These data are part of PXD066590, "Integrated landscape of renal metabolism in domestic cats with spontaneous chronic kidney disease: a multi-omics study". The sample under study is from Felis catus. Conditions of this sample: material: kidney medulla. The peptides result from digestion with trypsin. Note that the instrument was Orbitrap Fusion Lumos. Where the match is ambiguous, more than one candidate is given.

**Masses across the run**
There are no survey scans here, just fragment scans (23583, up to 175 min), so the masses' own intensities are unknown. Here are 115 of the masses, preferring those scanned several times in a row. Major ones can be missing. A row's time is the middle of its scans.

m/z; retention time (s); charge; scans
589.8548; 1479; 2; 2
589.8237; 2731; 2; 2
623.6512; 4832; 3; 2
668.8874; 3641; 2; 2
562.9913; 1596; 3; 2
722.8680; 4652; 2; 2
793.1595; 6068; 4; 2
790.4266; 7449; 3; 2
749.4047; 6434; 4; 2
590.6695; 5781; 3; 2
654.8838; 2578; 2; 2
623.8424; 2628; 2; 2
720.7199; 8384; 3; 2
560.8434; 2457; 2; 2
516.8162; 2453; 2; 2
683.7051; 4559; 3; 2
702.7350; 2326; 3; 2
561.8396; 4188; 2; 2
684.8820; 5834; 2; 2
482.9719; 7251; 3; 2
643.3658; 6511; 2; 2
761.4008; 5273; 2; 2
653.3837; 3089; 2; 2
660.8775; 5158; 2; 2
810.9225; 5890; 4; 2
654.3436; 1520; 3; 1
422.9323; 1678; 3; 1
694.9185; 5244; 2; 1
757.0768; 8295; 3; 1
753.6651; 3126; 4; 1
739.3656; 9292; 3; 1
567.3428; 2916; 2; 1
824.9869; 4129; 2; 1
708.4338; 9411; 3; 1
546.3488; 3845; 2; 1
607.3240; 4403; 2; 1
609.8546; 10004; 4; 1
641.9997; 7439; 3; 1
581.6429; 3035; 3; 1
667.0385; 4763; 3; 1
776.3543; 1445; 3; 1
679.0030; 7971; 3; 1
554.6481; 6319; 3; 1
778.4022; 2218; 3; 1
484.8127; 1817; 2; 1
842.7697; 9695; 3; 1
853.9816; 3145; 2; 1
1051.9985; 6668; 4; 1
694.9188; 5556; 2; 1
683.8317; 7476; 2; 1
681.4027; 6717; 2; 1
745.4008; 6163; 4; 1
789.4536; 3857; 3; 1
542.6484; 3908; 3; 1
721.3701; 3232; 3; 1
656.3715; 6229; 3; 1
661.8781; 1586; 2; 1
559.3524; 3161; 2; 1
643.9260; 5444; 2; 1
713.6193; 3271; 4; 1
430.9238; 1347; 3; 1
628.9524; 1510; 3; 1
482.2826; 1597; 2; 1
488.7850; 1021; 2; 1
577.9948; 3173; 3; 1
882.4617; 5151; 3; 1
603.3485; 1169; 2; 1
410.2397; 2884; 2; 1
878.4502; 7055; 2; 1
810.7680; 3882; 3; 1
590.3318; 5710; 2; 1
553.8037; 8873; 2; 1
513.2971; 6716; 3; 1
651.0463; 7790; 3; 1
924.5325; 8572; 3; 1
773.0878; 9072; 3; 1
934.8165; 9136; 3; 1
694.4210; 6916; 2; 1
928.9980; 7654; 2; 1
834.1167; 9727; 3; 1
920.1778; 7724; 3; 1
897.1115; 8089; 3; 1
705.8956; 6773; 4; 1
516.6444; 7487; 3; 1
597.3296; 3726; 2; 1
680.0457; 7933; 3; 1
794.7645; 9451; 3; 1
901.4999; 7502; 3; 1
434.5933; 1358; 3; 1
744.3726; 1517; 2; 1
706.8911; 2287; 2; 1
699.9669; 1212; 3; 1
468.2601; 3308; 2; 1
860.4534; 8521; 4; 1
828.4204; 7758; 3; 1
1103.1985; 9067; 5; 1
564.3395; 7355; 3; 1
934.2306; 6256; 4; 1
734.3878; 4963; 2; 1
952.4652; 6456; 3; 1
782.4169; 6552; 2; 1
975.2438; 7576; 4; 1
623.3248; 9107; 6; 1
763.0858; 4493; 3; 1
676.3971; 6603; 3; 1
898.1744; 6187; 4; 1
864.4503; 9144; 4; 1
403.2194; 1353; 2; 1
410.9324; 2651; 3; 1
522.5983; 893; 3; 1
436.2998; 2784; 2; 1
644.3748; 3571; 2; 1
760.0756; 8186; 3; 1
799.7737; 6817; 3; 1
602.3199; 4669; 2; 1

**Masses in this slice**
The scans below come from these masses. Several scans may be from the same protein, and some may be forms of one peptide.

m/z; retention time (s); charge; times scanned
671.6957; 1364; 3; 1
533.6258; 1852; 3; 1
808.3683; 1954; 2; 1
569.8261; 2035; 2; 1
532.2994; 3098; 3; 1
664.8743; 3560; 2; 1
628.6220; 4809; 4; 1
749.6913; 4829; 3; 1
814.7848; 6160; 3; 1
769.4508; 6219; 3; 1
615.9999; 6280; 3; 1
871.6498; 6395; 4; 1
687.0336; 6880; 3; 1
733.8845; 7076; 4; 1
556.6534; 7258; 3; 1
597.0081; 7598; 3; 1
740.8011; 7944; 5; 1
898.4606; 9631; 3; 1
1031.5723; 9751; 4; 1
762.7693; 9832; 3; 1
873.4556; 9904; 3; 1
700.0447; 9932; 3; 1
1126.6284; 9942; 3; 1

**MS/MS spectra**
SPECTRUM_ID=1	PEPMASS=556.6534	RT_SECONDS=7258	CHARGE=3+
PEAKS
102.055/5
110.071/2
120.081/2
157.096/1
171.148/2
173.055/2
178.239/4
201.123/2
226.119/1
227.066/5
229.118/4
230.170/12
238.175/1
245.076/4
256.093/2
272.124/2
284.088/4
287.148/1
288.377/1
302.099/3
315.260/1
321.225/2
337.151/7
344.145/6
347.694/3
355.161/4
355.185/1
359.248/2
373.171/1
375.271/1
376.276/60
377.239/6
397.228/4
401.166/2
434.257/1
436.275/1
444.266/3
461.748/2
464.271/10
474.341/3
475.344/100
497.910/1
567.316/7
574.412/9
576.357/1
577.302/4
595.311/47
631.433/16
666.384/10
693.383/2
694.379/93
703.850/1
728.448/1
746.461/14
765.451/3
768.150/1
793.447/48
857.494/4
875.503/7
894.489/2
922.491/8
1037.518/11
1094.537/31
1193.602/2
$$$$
Best hit: [TMT6plex]-FSMVVEDGVVK[TMT6plex] - 0.99
From: Peroxiredoxin-5 (A0ABI7YRC6)
What each peak is: y1 +K[TMT6plex] 376.28 | y2 +V 475.34 | y2^2 238.18 | y3 +V 574.41 | y4 +G 631.43 | y5 +D 746.46 | y6 +E 875.50 | b1 +[TMT6plex]-F 377.24 | b2 +S 464.27 | b3 +M 595.31 | b4 +V 694.38 | b5 +V 793.45 | b6 +E 922.49 | b7 +D 1037.52 | b8 +G 1094.54 | b9 +V 1193.60 | y1-17 359.25 | y5-18 728.45 | y6-18 857.49 | b3-18 577.30 | a2 436.28 | a3 567.32 | a4 666.38 | a5 765.45 | a6 894.49 | GV internal 157.10 | DG internal 173.06 | VE-28 internal 201.12 | ED-18 internal 227.07 | VE internal 229.12 | ED internal 245.08 | DGV internal 272.12 | EDG-18 internal 284.09 | EDG internal 302.10 | VED internal 344.15 | VEDG internal 401.17 | E immonium 102.06 | F immonium 120.08 | whole tag 230.17

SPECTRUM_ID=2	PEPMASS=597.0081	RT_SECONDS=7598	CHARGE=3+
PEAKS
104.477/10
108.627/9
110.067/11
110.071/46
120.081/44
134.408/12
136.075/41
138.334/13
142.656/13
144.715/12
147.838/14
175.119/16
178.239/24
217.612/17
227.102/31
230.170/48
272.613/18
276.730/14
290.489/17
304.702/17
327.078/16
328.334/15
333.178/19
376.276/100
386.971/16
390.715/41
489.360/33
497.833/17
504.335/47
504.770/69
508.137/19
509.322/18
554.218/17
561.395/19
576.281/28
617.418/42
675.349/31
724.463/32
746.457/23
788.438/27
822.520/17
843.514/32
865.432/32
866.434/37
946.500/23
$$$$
Best hit: [TMT6plex]-WC[Carbamidomethyl]VLSAPEIQK[TMT6plex] - 0.99
From: Transferrin-like domain-containing protein (MELTF, A0ABI7X718)
What each peak is: y1 +K[TMT6plex] 376.28 | y2 +Q 504.34 | y3 +I 617.42 | y4 +E 746.46 | y5 +P 843.51 | b2 +[TMT6plex]-WC[Carbamidomethyl] 576.28 | b3 +V 675.35 | b4 +L 788.44 | b6 +SA 946.50 | whole tag 230.17

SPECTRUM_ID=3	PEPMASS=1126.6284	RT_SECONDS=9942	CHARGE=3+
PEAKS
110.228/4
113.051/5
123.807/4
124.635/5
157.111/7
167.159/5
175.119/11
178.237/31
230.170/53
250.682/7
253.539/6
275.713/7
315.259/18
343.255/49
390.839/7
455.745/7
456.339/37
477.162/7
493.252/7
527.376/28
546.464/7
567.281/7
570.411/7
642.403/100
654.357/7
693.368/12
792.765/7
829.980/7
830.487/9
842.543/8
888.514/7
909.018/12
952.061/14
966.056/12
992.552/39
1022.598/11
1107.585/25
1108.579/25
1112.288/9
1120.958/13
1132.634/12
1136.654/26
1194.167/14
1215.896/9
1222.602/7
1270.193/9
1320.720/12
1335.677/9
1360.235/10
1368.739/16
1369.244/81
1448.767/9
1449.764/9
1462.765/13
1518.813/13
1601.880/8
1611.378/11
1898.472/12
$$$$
Best hit: [TMT6plex]-LLADPTGAFGK[TMT6plex]ETGLLLDDSLVSLFGNR - 0.99
From: Peroxiredoxin-5 (A0ABI7YRC6)
What each peak is: y1 +R 175.12 | y4 +FGN 493.25 | y6 +SL 693.37 | y9 +SLV 992.55 | y10 +D 1107.59 | y11 +D 1222.60 | y13 +LL 1448.77 | y24^2 1368.74 | b1 +[TMT6plex]-L 343.26 | b2 +L 456.34 | b3 +A 527.38 | b4 +D 642.40 | b12^2 829.98 | b14^2 +TG 909.02 | y24-17^2 1360.24 | a1 315.26 | p-17^3 1120.96 | whole tag 230.17 | b12^2 iso1 830.49 | y10 iso1 1108.58 | y13 iso1 1449.76

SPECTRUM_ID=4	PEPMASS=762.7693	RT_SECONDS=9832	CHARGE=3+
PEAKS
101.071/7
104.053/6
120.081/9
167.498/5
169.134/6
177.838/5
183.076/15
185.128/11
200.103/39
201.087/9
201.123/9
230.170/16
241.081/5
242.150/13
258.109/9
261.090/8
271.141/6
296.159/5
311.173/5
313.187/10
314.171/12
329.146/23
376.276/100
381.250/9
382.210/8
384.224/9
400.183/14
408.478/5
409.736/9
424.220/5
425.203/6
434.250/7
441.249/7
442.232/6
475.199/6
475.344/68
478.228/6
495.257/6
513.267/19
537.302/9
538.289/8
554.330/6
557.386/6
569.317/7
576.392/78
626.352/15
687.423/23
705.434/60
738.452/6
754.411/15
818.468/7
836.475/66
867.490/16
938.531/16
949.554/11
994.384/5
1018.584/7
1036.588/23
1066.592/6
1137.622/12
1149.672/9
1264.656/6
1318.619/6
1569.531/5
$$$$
Best hit: none found

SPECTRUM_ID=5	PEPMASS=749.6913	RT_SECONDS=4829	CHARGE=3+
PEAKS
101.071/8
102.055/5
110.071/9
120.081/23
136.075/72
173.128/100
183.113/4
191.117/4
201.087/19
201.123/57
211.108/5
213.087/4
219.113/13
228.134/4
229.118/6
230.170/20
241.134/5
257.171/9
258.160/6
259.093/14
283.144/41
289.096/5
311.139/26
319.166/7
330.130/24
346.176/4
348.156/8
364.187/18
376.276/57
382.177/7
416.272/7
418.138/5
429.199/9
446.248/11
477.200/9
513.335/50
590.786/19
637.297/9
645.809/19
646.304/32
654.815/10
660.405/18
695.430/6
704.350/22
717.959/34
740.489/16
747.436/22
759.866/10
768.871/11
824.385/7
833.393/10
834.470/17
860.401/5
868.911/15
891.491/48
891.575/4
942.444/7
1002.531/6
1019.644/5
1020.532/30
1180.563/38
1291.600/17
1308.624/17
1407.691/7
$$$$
Best hit: TVYFAEEVQC[Carbamidomethyl]EGSSFHK[TMT6plex] - 0.99
From: Cysteine and glycine-rich protein 1 (CSRP1, A0ABI7W8H2)
What each peak is: y1 +K[TMT6plex] 376.28 | y2 +H 513.34 | y2^2 257.17 | y3 +F 660.41 | y4 +S 747.44 | y5 +S 834.47 | y6 +G 891.49 | y6^2 446.25 | y7 +E 1020.53 | y8 +C[Carbamidomethyl] 1180.56 | y8^2 590.79 | y9 +Q 1308.62 | y9^2 654.82 | y10 +V 1407.69 | y10^2 704.35 | y11^2 +E 768.87 | y12^2 +E 833.39 | y13^2 +A 868.91 | y14^2 +F 942.44 | b2 +TV 201.12 | b3 +Y 364.19 | y7-18 1002.53 | y9-17 1291.60 | y9-18^2 645.81 | y9-17^2 646.30 | y11-18^2 759.87 | y12-18^2 824.39 | y13-17^2 860.40 | b2-18 183.11 | b3-18 346.18 | a2 173.13 | FA-28 internal 191.12 | AE internal 201.09 | EV-18 internal 211.11 | FA internal 219.11 | VQ internal 228.13 | EV internal 229.12 | EE internal 259.09 | YF-28 internal 283.14 | QC[Carbamidomethyl] internal 289.10 | YF internal 311.14 | AEE internal 330.13 | FAE internal 348.16 | YFA internal 382.18 | QC[Carbamidomethyl]E internal 418.14 | AEEV internal 429.20 | FAEE internal 477.20 | Q immonium 101.07 | E immonium 102.06 | H immonium 110.07 | F immonium 120.08 | Y immonium 136.08 | whole tag 230.17

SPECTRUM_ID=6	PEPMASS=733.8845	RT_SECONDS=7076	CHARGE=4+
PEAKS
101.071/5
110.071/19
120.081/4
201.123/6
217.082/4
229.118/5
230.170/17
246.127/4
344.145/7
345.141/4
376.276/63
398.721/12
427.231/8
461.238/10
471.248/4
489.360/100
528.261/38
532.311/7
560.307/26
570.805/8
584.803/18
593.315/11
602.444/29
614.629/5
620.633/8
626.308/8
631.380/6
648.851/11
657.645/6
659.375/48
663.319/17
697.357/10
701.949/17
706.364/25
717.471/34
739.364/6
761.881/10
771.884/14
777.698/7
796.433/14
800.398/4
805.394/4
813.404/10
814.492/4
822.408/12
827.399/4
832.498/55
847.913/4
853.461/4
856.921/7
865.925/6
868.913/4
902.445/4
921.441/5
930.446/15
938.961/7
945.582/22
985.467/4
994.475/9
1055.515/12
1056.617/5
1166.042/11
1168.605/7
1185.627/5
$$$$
Best hit: AC[Carbamidomethyl]VVHGSDLK[TMT6plex]DMTSEQLDDILK[TMT6plex] - 0.99
From: Sodium/potassium-transporting ATPase subunit alpha (ATP1A1, A0ABI8A2Q4)
What each peak is: y1 +K[TMT6plex] 376.28 | y2 +L 489.36 | y3 +I 602.44 | y4 +D 717.47 | y5 +D 832.50 | y6 +L 945.58 | b10^2 648.85 | b11^2 +D 706.36 | b11^3 471.25 | b12^2 +M 771.88 | b13^2 +T 822.41 | b14^2 +S 865.93 | b15^2 +E 930.45 | b15^3 620.63 | b16^2 +Q 994.48 | b16^3 663.32 | b19^2 +LDD 1166.04 | b19^3 777.70 | y5-18 814.49 | y7-17 1056.62 | b11-18^2 697.36 | b13-18^2 813.40 | b14-18^2 856.92 | b16-18^2 985.47 | DL-28 internal 201.12 | SE internal 217.08 | DL internal 229.12 | LDD internal 344.15 | SEQ internal 345.14 | Q immonium 101.07 | H immonium 110.07 | whole tag 230.17

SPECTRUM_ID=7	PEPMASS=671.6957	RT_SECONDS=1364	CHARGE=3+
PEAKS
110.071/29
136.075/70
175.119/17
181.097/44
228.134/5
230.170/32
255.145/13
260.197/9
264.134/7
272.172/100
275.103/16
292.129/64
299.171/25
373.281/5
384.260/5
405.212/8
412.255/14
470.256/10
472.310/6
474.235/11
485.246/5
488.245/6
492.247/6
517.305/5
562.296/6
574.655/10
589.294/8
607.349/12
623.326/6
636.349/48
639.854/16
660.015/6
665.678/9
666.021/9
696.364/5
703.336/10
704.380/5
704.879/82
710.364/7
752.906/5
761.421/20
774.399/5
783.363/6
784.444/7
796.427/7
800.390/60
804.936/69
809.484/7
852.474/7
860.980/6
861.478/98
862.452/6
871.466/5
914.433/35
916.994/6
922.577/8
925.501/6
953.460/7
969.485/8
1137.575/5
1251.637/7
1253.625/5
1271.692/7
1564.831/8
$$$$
Best hit: YQLSIHK[TMT6plex]NPNTSEPR - 0.99
From: Sodium/potassium-transporting ATPase subunit alpha (ATP1A1, A0ABI8A2Q4)
What each peak is: y1 +R 175.12 | y2 +P 272.17 | y4 +SE 488.25 | y5 +T 589.29 | y6 +N 703.34 | y7 +P 800.39 | y8 +N 914.43 | y9 +K[TMT6plex] 1271.69 | y9^2 636.35 | y10^2 +H 704.88 | y11^2 +I 761.42 | y12^2 +S 804.94 | y13^2 +L 861.48 | y13^3 574.66 | y14^2 +Q 925.50 | b2 +YQ 292.13 | b3 +L 405.21 | b4 +S 492.25 | b8^2 607.35 | y2-17 255.15 | y7-17 783.36 | y10-17^2 696.36 | y11-17^2 752.91 | y12-17^2 796.43 | y13-18^2 852.47 | y14-17^2 916.99 | b2-17 275.10 | b4-18 474.24 | b10-17^2 704.38 | b13-18^2 862.45 | a2 264.13 | p-17^3 666.02 | K[TMT6plex]N internal 472.31 | H immonium 110.07 | Y immonium 136.08 | whole tag 230.17

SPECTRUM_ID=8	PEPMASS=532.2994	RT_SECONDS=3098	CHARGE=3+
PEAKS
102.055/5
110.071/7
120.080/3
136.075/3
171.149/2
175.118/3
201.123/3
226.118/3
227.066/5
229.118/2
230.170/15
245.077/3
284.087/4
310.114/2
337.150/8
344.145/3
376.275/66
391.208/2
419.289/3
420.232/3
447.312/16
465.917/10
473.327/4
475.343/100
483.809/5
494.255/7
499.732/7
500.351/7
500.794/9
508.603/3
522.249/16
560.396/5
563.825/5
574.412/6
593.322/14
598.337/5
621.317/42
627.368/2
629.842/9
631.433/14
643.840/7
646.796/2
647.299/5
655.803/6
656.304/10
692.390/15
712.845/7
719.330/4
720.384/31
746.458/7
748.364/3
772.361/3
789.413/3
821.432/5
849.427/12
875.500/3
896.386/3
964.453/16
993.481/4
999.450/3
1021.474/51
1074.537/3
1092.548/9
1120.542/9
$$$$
Compared with scan 1, the neutral mass is about 73.06 Da lighter. Shared peaks include that scan's y1, y2, y3, y4, y5 and y6. Moved by the same mass: that scan's b2 to 391.21 (b3 here), b3 to 522.25 (b4 here), b4 to 621.32 (b5 here), b5 to 720.38 (b6 here), b6 to 849.43 (b7 here).
Best hit: RFSMVVEDGVVK[TMT6plex] - 0.99
From: Peroxiredoxin-5 (A0ABI7YRC6)
What each peak is: y1 +K[TMT6plex] 376.28 | y2 +V 475.34 | y3 +V 574.41 | y4 +G 631.43 | y5 +D 746.46 | y6 +E 875.50 | b3 +RFS 391.21 | b4 +M 522.25 | b5 +V 621.32 | b6 +V 720.38 | b7 +E 849.43 | b8 +D 964.45 | b9 +G 1021.47 | b10 +V 1120.54 | a4 494.26 | a5 593.32 | a6 692.39 | a7 821.43 | a9 993.48 | a10 1092.55 | VE-28 internal 201.12 | ED-18 internal 227.07 | VE internal 229.12 | ED internal 245.08 | VED internal 344.15 | E immonium 102.06 | F immonium 120.08 | whole tag 230.17

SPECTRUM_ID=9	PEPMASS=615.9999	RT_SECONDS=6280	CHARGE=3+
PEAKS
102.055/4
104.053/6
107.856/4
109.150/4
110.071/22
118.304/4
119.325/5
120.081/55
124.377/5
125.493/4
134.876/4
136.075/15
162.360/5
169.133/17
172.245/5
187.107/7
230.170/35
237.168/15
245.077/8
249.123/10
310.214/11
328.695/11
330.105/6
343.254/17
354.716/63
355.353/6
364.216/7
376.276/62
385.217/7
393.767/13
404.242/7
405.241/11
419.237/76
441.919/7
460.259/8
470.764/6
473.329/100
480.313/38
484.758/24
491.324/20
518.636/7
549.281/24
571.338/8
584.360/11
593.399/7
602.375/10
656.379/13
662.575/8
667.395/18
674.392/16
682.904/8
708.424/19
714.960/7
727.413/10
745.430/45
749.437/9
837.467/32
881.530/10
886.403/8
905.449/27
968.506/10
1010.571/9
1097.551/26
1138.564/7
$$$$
Best hit: [TMT6plex]-LHIDEMEFEPK[TMT6plex] - 0.99
From: Ig-like domain-containing protein (VCAM1, A0ABI7Z2Z2)
What each peak is: y1 +K[TMT6plex] 376.28 | y2 +P 473.33 | y2^2 237.17 | y3 +E 602.38 | y4 +F 749.44 | y7 +EME 1138.56 | b1 +[TMT6plex]-L 343.25 | b2 +H 480.31 | b3 +I 593.40 | b4 +D 708.42 | b4^2 354.72 | b5 +E 837.47 | b5^2 419.24 | b6 +M 968.51 | b6^2 484.76 | b7 +E 1097.55 | b7^2 549.28 | y3-18 584.36 | DE internal 245.08 | E immonium 102.06 | M immonium 104.05 | H immonium 110.07 | F immonium 120.08 | whole tag 230.17

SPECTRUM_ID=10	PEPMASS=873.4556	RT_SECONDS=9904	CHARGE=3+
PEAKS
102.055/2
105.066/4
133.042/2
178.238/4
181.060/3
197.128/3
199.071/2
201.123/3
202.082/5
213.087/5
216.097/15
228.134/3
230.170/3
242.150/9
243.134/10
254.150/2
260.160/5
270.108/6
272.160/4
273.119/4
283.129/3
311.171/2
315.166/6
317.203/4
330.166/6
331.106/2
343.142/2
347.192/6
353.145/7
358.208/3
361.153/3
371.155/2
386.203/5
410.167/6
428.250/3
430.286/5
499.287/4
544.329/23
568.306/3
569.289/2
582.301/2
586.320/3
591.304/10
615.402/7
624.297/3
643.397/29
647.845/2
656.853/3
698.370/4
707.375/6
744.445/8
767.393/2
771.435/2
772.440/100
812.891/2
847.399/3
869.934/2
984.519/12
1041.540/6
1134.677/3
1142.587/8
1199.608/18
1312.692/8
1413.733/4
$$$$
Best hit: [TMT6plex]-SLNVEPDGTGLTC[Carbamidomethyl]SLASNIISQL - 0.99
From: Peroxiredoxin-5 (A0ABI7YRC6)
What each peak is: y2 +QL 260.16 | y3 +S 347.19 | b1 +[TMT6plex]-S 317.20 | b2 +L 430.29 | b3 +N 544.33 | b4 +V 643.40 | b5 +E 772.44 | b7 +PD 984.52 | b8 +G 1041.54 | b9 +T 1142.59 | b10 +G 1199.61 | b11 +L 1312.69 | b12 +T 1413.73 | y2-18 242.15 | y2-17 243.13 | y3-17 330.17 | a4 615.40 | a5 744.45 | SL internal 201.12 | SN internal 202.08 | PD internal 213.09 | SQ internal 216.10 | LN internal 228.13 | TGL-18 internal 254.15 | PDG internal 270.11 | TGL internal 272.16 | ASN internal 273.12 | SNI internal 315.17 | C[Carbamidomethyl]SL-18 internal 343.14 | C[Carbamidomethyl]SL internal 361.15 | PDGT internal 371.16 | LASN internal 386.20 | SNII internal 428.25 | E immonium 102.06 | C(cam) immonium 133.04 | whole tag 230.17

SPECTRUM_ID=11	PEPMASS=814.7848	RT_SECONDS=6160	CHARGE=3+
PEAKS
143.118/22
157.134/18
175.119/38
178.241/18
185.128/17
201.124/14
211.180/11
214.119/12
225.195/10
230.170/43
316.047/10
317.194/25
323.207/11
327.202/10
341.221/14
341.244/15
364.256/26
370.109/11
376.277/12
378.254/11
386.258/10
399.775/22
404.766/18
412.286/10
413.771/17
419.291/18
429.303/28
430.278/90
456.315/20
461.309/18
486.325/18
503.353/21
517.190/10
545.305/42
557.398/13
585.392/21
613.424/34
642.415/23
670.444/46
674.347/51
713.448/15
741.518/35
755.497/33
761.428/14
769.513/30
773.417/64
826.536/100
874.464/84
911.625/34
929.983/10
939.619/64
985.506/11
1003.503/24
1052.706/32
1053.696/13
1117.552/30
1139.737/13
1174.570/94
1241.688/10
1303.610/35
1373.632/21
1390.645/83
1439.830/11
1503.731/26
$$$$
Best hit: AIAK[TMT6plex]GVGIISEGNETVEDIAAR - 0.99
From: Sodium/potassium-transporting ATPase subunit alpha (ATP1A1, A0ABI8A2Q4)
What each peak is: y1 +R 175.12 | y3 +AA 317.19 | y4 +I 430.28 | y5 +D 545.31 | y6 +E 674.35 | y7 +V 773.42 | y8 +T 874.46 | y9 +E 1003.50 | y10 +N 1117.55 | y11 +G 1174.57 | y12 +E 1303.61 | y13 +S 1390.65 | y14 +I 1503.73 | b2 +AI 185.13 | b4 +AK[TMT6plex] 613.42 | b5 +G 670.44 | b6 +V 769.51 | b7 +G 826.54 | b7^2 413.77 | b8 +I 939.62 | b9 +I 1052.71 | b10 +S 1139.74 | b7-18^2 404.77 | b8-18^2 461.31 | a2 157.13 | a6 741.52 | a8 911.63 | IS internal 201.12 | GVG internal 214.12 | GVGI internal 327.20 | AK[TMT6plex] internal 429.30 | AK[TMT6plex]G internal 486.33 | AK[TMT6plex]GV internal 585.39 | whole tag 230.17

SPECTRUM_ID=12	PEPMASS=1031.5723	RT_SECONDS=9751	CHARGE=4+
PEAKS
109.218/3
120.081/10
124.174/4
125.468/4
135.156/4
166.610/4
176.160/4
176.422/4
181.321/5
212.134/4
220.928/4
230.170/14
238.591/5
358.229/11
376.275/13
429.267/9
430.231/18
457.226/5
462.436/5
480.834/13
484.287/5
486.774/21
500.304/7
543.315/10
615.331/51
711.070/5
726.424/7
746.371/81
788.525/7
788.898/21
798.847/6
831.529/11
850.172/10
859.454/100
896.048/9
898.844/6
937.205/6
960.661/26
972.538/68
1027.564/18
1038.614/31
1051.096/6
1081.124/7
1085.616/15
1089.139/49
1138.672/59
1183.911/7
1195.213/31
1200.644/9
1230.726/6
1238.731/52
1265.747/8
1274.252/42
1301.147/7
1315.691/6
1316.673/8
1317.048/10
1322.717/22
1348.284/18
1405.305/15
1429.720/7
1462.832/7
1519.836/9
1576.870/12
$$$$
Best hit: [TMT6plex]-QAADMILLDDNFASIVTGVEEGRLIFDNLK[TMT6plex]K[TMT6plex] - 0.99
From: Sodium/potassium-transporting ATPase subunit alpha (ATP1A1, A0ABI8A2Q4)
What each peak is: y1 +K[TMT6plex] 376.28 | y4 +NLK[TMT6plex] 960.66 | y4^2 480.83 | y10^2 831.53 | y11^2 +E 896.05 | y14^2 +GVE 1038.61 | y15^2 +T 1089.14 | y15^3 726.42 | y16^2 +V 1138.67 | y17^2 +I 1195.21 | y18^2 +S 1238.73 | y19^2 +A 1274.25 | y23^2 1519.84 | b1 +[TMT6plex]-Q 358.23 | b2 +A 429.27 | b3 +A 500.30 | b4 +D 615.33 | b5 +M 746.37 | b6 +I 859.45 | b7 +L 972.54 | b8 +L 1085.62 | b9 +D 1200.64 | b11 +DN 1429.72 | y19-17^2 1265.75 | LLDD internal 457.23 | F immonium 120.08 | whole tag 230.17

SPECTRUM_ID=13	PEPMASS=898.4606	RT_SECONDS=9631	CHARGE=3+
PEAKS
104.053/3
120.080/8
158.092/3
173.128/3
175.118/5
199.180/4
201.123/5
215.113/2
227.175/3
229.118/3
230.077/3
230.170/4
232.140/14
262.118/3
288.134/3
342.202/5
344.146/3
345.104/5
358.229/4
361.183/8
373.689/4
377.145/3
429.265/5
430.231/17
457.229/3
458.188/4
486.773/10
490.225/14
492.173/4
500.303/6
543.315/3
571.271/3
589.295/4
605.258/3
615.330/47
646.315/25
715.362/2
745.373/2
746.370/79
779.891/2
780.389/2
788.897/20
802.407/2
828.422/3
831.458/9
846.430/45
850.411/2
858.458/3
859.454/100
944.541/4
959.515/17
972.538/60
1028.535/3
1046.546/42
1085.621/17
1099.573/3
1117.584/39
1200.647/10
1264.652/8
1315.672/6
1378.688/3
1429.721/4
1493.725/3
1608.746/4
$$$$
Relative to scan 12, the neutral mass is about 1429.90 Da lighter. The peaks in common include scan 12's b3, b4, b5, b6, b7, b8, b9 and b11.
Best hit: [TMT6plex]-QAADMILLDDNFASIVTGVEEGR - 0.99
From: Sodium/potassium-transporting ATPase subunit alpha (ATP1A1, A0ABI8A2Q4)
What each peak is: y1 +R 175.12 | y2 +G 232.14 | y3 +E 361.18 | y4 +E 490.23 | y5 +V 589.30 | y6 +G 646.32 | y8 +VT 846.43 | y9 +I 959.52 | y10 +S 1046.55 | y11 +A 1117.58 | y12 +F 1264.65 | y13 +N 1378.69 | y14 +D 1493.73 | y15 +D 1608.75 | b1 +[TMT6plex]-Q 358.23 | b2 +A 429.27 | b3 +A 500.30 | b4 +D 615.33 | b5 +M 746.37 | b6 +I 859.45 | b7 +L 972.54 | b8 +L 1085.62 | b9 +D 1200.65 | b10 +D 1315.67 | b11 +N 1429.72 | y1-17 158.09 | y2-17 215.11 | y8-18 828.42 | y10-18 1028.54 | y11-18 1099.57 | a6 831.46 | a7 944.54 | SI-28 internal 173.13 | IL-28 internal 199.18 | SI internal 201.12 | IL internal 227.18 | LD internal 229.12 | DN internal 230.08 | NF internal 262.12 | LLD internal 342.20 | LDD internal 344.15 | DDN internal 345.10 | DNF internal 377.15 | LLDD internal 457.23 | LDDN internal 458.19 | DDNF internal 492.17 | M immonium 104.05 | F immonium 120.08 | whole tag 230.17

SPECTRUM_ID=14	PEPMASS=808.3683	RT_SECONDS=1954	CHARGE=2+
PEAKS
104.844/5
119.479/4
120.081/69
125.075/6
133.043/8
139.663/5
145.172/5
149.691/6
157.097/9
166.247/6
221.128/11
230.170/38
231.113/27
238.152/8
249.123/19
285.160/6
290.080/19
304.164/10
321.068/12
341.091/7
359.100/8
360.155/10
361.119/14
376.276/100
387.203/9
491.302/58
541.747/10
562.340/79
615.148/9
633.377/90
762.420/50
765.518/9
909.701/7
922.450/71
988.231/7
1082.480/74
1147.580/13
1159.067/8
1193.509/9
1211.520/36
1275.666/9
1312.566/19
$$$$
Best hit: unidentified

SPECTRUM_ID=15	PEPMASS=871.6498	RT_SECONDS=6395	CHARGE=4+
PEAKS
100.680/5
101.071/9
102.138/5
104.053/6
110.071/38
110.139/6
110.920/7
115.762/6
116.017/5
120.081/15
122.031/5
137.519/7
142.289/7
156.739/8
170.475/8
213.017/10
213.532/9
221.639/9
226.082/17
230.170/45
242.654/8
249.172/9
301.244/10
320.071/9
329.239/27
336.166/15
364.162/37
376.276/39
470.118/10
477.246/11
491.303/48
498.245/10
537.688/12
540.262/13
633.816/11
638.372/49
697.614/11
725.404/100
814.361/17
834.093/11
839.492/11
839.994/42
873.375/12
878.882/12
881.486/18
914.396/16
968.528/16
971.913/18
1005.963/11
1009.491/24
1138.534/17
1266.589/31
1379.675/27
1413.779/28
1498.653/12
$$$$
Best hit: MTVAHM[Oxidation]WFDNQIHEADTTENQSGVSFDK[TMT6plex] - 0.80; else M[Oxidation]TVAHMWFDNQIHEADTTENQSGVSFDK[TMT6plex] - 0.10
The peaks do not settle the modification site.
From: Sodium/potassium-transporting ATPase subunit alpha (ATP1A1, A0ABI8A2Q4)
What each peak is (best match): y1 +K[TMT6plex] 376.28 | y2 +D 491.30 | y3 +F 638.37 | y4 +S 725.40 | y6 +GV 881.49 | y7 +S 968.53 | b5 540.26 | b7 +M[Oxidation]W 873.38 | b13^2 814.36 | b14^2 +E 878.88 | b15^2 +A 914.40 | b16^2 +D 971.91 | Q immonium 101.07 | M immonium 104.05 | H immonium 110.07 | F immonium 120.08 | whole tag 230.17

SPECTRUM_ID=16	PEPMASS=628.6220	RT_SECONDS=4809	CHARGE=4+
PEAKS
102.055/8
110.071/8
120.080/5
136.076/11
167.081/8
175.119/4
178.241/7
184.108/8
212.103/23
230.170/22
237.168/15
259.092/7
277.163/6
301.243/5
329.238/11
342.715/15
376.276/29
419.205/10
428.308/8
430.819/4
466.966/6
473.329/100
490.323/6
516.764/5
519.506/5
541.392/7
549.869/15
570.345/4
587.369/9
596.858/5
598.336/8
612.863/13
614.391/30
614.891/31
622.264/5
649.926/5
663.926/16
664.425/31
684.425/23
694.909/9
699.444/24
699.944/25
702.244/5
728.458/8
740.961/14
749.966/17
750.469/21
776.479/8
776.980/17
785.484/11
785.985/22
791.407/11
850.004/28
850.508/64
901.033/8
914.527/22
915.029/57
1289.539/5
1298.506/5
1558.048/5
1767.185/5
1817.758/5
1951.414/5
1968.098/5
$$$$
Best hit: [TMT6plex]-VVIAEK[TMT6plex]EVATAEEPNPK[TMT6plex] - 0.99
From: Nucleosome assembly protein 1 like 4 (NAP1L4, A0ABI7W9H2)
What each peak is: y1 +K[TMT6plex] 376.28 | y2 +P 473.33 | y2^2 237.17 | y3 +N 587.37 | y4 +P 684.43 | y4^2 342.72 | b1 +[TMT6plex]-V 329.24 | b2 +V 428.31 | b3 +I 541.39 | b6^2 +AEK[TMT6plex] 549.87 | b7^2 +E 614.39 | b8^2 +V 663.93 | b9^2 +A 699.44 | b10^2 +T 749.97 | b11^2 +A 785.48 | b12^2 +E 850.00 | b13^2 +E 914.53 | y3-17 570.35 | b10-18^2 740.96 | b11-18^2 776.48 | a1 301.24 | PN-28 internal 184.11 | PN internal 212.10 | EE internal 259.09 | E immonium 102.06 | whole tag 230.17 | b7^2 iso1 614.89 | b9^2 iso1 699.94 | b10^2 iso1 750.47

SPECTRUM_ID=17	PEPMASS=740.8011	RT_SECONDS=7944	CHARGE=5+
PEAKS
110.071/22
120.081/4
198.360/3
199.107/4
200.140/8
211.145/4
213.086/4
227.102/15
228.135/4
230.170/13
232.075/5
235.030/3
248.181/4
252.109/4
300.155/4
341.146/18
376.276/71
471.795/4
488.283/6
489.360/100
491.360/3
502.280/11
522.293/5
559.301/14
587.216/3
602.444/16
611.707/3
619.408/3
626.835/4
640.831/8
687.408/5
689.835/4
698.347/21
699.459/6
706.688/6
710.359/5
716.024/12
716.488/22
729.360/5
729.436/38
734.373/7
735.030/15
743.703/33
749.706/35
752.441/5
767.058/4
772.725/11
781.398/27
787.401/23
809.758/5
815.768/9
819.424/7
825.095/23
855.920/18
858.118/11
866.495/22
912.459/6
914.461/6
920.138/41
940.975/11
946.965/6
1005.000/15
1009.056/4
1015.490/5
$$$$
Best hit: [TMT6plex]-TAVIDHHNYDISDLGQHTLIVADPENLLK[TMT6plex] - 0.99
From: Dolichyl-diphosphooligosaccharide--protein glycosyltransferase 48 kDa subunit (DDOST, A0ABI7ZZP4)
What each peak is: y1 +K[TMT6plex] 376.28 | y2 +L 489.36 | y3 +L 602.44 | y4 +N 716.49 | y6^2 +PE 471.80 | b5 729.44 | b6 +H 866.50 | b7^2 +H 502.28 | b8^2 +N 559.30 | b9^2 +Y 640.83 | b10^2 +D 698.35 | b13^2 +ISD 855.92 | b14^2 +L 912.46 | b15^2 +G 940.98 | b16^2 +Q 1005.00 | b17^3 +H 716.02 | b18^3 +T 749.71 | b19^3 +L 787.40 | b20^3 +I 825.10 | b21^3 +V 858.12 | b23^3 +AD 920.14 | y4-17 699.46 | b10-17^2 689.84 | PE-28 internal 199.11 | NL-28 internal 200.14 | DP internal 213.09 | PE internal 227.10 | NL internal 228.14 | HN internal 252.11 | PEN internal 341.15 | H immonium 110.07 | whole tag 230.17

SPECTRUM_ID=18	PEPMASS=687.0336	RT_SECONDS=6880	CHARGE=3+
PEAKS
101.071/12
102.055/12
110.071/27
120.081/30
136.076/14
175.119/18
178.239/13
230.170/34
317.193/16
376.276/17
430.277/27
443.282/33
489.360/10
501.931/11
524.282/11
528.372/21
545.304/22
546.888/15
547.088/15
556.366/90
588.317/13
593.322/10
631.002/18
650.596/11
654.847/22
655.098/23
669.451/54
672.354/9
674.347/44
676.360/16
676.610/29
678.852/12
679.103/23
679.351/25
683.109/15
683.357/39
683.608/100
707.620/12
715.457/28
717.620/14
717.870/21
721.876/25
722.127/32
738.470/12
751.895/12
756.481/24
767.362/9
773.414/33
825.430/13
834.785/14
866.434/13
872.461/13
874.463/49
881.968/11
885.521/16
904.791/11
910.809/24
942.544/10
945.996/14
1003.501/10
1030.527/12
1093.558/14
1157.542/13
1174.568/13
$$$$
Relative to scan 11, the neutral mass is about 383.25 Da lighter. Recurring here: scan 11's y3, y4, y5, y6, y7, y8, y9 and y11. Moved by the same mass: scan 11's b7 to 443.28 (b3 here), b8 to 556.37 (b4 here), b9 to 669.45 (b5 here), b10 to 756.48 (b6 here).
Best hit: [TMT6plex]-GVGIISEGNETVEDIAAR - 0.99
From: Sodium/potassium-transporting ATPase subunit alpha (ATP1A1, A0ABI8A2Q4)
What each peak is: y1 +R 175.12 | y3 +AA 317.19 | y4 +I 430.28 | y5 +D 545.30 | y6 +E 674.35 | y7 +V 773.41 | y8 +T 874.46 | y9 +E 1003.50 | y11 +GN 1174.57 | b3 +[TMT6plex]-GVG 443.28 | b4 +I 556.37 | b5 +I 669.45 | b6 +S 756.48 | b7 +E 885.52 | b8 +G 942.54 | y11-17 1157.54 | b6-18 738.47 | a4 528.37 | E immonium 102.06 | whole tag 230.17

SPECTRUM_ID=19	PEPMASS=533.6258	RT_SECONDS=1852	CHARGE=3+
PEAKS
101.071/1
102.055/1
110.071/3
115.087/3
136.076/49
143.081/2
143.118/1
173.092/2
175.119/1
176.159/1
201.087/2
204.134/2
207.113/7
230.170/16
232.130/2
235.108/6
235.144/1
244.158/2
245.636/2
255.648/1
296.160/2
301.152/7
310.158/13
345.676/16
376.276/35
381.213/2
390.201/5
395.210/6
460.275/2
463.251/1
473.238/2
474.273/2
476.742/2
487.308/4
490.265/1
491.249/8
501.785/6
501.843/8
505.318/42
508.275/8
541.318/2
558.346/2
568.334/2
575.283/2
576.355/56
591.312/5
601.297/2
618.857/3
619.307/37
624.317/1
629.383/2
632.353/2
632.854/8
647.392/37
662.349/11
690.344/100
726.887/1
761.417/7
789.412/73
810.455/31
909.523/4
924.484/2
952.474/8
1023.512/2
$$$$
Best hit: [TMT6plex]-C[Carbamidomethyl]TQAVYAAEK[TMT6plex] - 0.99
From: Cysteine and glycine-rich protein 1 (CSRP1, A0ABI7W8H2)
What each peak is: y1 +K[TMT6plex] 376.28 | y2 +E 505.32 | y3 +A 576.36 | y4 +A 647.39 | y5 +Y 810.46 | y6 +V 909.52 | b1 +[TMT6plex]-C[Carbamidomethyl] 390.20 | b2 +T 491.25 | b3 +Q 619.31 | b4 +A 690.34 | b5 +V 789.41 | b6 +Y 952.47 | b7 +A 1023.51 | y2-18 487.31 | y2-18^2 244.16 | y3-18 558.35 | y4-18 629.38 | b2-18 473.24 | b3-18 601.30 | a2 463.25 | a3 591.31 | a4 662.35 | a5 761.42 | a6 924.48 | AA-28 internal 115.09 | AA internal 143.08 | AE-28 internal 173.09 | AE internal 201.09 | YA-28 internal 207.11 | YA internal 235.11 | TQA internal 301.15 | Q immonium 101.07 | E immonium 102.06 | Y immonium 136.08 | whole tag 230.17

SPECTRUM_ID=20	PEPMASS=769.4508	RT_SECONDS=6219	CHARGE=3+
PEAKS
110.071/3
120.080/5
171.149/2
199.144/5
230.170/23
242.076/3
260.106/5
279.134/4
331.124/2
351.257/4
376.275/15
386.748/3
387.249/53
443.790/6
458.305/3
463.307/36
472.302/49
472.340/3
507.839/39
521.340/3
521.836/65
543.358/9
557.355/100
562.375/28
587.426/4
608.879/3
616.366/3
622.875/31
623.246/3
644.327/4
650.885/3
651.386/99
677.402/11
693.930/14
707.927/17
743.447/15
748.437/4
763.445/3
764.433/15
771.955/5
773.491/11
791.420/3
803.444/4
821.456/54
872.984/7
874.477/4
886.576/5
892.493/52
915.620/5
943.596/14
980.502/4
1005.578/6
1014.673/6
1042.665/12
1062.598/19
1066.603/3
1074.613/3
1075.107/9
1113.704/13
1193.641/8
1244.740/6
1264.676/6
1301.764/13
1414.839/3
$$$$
Best hit: [TMT6plex]-K[TMT6plex]ADIGVAMGIAGSDVSK[TMT6plex] - 0.99
From: Sodium/potassium-transporting ATPase subunit alpha (ATP1A1, A0ABI8A2Q4)
What each peak is: y1 +K[TMT6plex] 376.28 | y2 +S 463.31 | y3 +V 562.38 | y4 +D 677.40 | y5 +S 764.43 | y6 +G 821.46 | y7 +A 892.49 | y8 +I 1005.58 | y9 +G 1062.60 | y10 +M 1193.64 | y11 +A 1264.68 | b1 +[TMT6plex]-K[TMT6plex] 587.43 | b3 +AD 773.49 | b3^2 387.25 | b4 +I 886.58 | b4^2 443.79 | b5 +G 943.60 | b5^2 472.30 | b6 +V 1042.67 | b6^2 521.84 | b7 +A 1113.70 | b7^2 557.36 | b8 +M 1244.74 | b8^2 622.88 | b9 +G 1301.76 | b9^2 651.39 | b10 +I 1414.84 | b10^2 707.93 | b11^2 +A 743.45 | b12^2 +G 771.96 | b14^2 +SD 872.98 | y6-18 803.44 | y7-18 874.48 | a6 1014.67 | p-18^3 763.45 | AMG internal 260.11 | AGSD internal 331.12 | whole tag 230.17

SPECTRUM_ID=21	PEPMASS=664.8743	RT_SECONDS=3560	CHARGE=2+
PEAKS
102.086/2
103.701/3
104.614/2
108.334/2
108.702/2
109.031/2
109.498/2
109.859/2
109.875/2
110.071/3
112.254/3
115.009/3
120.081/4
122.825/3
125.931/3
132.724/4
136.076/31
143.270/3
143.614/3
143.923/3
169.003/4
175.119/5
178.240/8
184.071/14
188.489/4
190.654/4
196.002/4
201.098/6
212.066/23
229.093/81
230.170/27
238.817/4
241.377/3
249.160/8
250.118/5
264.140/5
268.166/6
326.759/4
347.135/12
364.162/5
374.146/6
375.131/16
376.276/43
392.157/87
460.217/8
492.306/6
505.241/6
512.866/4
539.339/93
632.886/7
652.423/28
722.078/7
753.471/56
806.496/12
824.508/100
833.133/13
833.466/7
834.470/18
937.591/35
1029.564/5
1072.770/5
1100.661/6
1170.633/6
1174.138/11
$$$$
Best hit: NNYIATIYK[TMT6plex] - 0.99
From: Phospholipid phosphatase 1 (PLPP1, A0ABI7Z921)
What each peak is: y1 +K[TMT6plex] 376.28 | y2 +Y 539.34 | y3 +I 652.42 | y4 +T 753.47 | y5 +A 824.51 | y6 +I 937.59 | y7 +Y 1100.66 | b2 +NN 229.09 | b3 +Y 392.16 | b4 +I 505.24 | y5-18 806.50 | b2-17 212.07 | b3-18 374.15 | b3-17 375.13 | a2 201.10 | a3 364.16 | Y immonium 136.08 | whole tag 230.17

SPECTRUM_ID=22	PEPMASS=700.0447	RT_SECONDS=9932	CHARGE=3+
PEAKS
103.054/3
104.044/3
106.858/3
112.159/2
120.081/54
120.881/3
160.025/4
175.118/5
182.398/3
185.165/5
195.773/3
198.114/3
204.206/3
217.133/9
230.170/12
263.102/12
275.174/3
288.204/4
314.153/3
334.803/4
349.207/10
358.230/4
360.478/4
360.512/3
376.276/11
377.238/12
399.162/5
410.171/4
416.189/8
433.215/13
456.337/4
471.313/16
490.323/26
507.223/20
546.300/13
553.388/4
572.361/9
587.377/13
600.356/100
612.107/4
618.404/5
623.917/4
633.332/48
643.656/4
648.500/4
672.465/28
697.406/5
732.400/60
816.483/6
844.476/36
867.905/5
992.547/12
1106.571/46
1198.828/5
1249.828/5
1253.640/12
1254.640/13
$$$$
Best hit: [TMT6plex]-AGLEPFFDFIVSINGSR - 0.99
From: PDZ GRASP-type domain-containing protein (GORASP2, A0ABI7YVC2)
What each peak is: y1 +R 175.12 | y4 +NGS 433.22 | y5 +I 546.30 | y6 +S 633.33 | y7 +V 732.40 | y9 +FI 992.55 | y11 +FD 1254.64 | b2 +[TMT6plex]-AG 358.23 | b3 +L 471.31 | b4 +E 600.36 | b5 +P 697.41 | b6 +F 844.48 | b8 +FD 1106.57 | b9 +F 1253.64 | y4-17 416.19 | a4 572.36 | a6 816.48 | FD internal 263.10 | FFD internal 410.17 | PFFD internal 507.22 | F immonium 120.08 | whole tag 230.17

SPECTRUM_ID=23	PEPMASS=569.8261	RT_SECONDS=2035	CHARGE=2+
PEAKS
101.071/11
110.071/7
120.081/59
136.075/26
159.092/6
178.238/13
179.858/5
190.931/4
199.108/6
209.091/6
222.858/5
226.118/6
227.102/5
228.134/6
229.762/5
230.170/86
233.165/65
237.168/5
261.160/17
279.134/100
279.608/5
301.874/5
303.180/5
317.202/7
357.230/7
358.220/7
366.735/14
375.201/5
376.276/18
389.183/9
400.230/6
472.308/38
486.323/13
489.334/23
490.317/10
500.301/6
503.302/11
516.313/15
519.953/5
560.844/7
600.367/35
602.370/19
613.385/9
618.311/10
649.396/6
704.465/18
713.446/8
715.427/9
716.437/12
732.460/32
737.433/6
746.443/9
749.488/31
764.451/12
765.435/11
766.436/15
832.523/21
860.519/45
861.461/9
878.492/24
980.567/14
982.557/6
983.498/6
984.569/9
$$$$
Best hit: FLNK[TMT6plex]QPY - 0.85
From: Carboxypeptidase (CTSA, A0ABI8A238)
What each peak is: y2 +PY 279.13 | y4 +K[TMT6plex]Q 764.45 | y5 +N 878.49 | b2 +FL 261.16 | b3 +N 375.20 | b4 +K[TMT6plex] 732.46 | b4^2 366.74 | b5 +Q 860.52 | y3-18 389.18 | y4-18 746.44 | y5-17 861.46 | b4-17^2 358.22 | a2 233.17 | a4 704.47 | a5 832.52 | QP internal 226.12 | LN internal 228.13 | NK[TMT6plex] internal 472.31 | K[TMT6plex]Q internal 486.32 | NK[TMT6plex]Q internal 600.37 | LNK[TMT6plex]Q internal 713.45 | Q immonium 101.07 | F immonium 120.08 | Y immonium 136.08 | whole tag 230.17

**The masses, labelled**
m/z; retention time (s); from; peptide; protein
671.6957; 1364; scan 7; YQLSIHK[TMT6plex]NPNTSEPR; ATP1A1
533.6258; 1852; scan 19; [TMT6plex]-C[Carbamidomethyl]TQAVYAAEK[TMT6plex]; CSRP1
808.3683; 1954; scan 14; unlabelled; -
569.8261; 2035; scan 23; FLNK[TMT6plex]QPY; CTSA
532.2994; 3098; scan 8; RFSMVVEDGVVK[TMT6plex]; Peroxiredoxin-5 (A0ABI7YRC6)
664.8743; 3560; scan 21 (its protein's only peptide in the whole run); NNYIATIYK[TMT6plex]; PLPP1 (rests on one peptide)
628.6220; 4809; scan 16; [TMT6plex]-VVIAEK[TMT6plex]EVATAEEPNPK[TMT6plex]; NAP1L4
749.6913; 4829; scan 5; TVYFAEEVQC[Carbamidomethyl]EGSSFHK[TMT6plex]; CSRP1
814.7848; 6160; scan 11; AIAK[TMT6plex]GVGIISEGNETVEDIAAR; ATP1A1
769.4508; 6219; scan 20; [TMT6plex]-K[TMT6plex]ADIGVAMGIAGSDVSK[TMT6plex]; ATP1A1
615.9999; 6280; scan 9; [TMT6plex]-LHIDEMEFEPK[TMT6plex]; VCAM1
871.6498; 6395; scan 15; MTVAHM[Oxidation]WFDNQIHEADTTENQSGVSFDK[TMT6plex] (site uncertain); ATP1A1
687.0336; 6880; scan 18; [TMT6plex]-GVGIISEGNETVEDIAAR; ATP1A1
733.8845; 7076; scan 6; AC[Carbamidomethyl]VVHGSDLK[TMT6plex]DMTSEQLDDILK[TMT6plex]; ATP1A1
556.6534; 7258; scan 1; [TMT6plex]-FSMVVEDGVVK[TMT6plex]; Peroxiredoxin-5 (A0ABI7YRC6)
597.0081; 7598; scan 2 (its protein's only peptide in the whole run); [TMT6plex]-WC[Carbamidomethyl]VLSAPEIQK[TMT6plex]; MELTF (rests on one peptide)
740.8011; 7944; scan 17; [TMT6plex]-TAVIDHHNYDISDLGQHTLIVADPENLLK[TMT6plex]; DDOST
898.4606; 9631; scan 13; [TMT6plex]-QAADMILLDDNFASIVTGVEEGR; ATP1A1
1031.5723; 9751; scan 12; [TMT6plex]-QAADMILLDDNFASIVTGVEEGRLIFDNLK[TMT6plex]K[TMT6plex]; ATP1A1
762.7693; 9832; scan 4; unlabelled; -
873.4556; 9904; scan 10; [TMT6plex]-SLNVEPDGTGLTC[Carbamidomethyl]SLASNIISQL; Peroxiredoxin-5 (A0ABI7YRC6)
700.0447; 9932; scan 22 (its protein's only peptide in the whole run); [TMT6plex]-AGLEPFFDFIVSINGSR; GORASP2 (rests on one peptide)
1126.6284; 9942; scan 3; [TMT6plex]-LLADPTGAFGK[TMT6plex]ETGLLLDDSLVSLFGNR; Peroxiredoxin-5 (A0ABI7YRC6)

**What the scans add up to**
- Scans 1, 3, 8 and 10: 4 peptides of Peroxiredoxin-5 (A0ABI7YRC6). These scans cover residues 95-122 and 126-160 of its 160 residues.
- Scans 5 and 19: 2 peptides of Cysteine and glycine-rich protein 1 (CSRP1, A0ABI7W8H2). These scans cover residues 70-86 and 176-185 of its 247 residues.
- Scans 6, 7, 11, 12, 13, 15, 18 and 20: 8 peptides of Sodium/potassium-transporting ATPase subunit alpha (ATP1A1, A0ABI8A2Q4). These scans cover residues 416-443, 518-532, 656-677, 692-713 and 757-804 of its 1075 residues.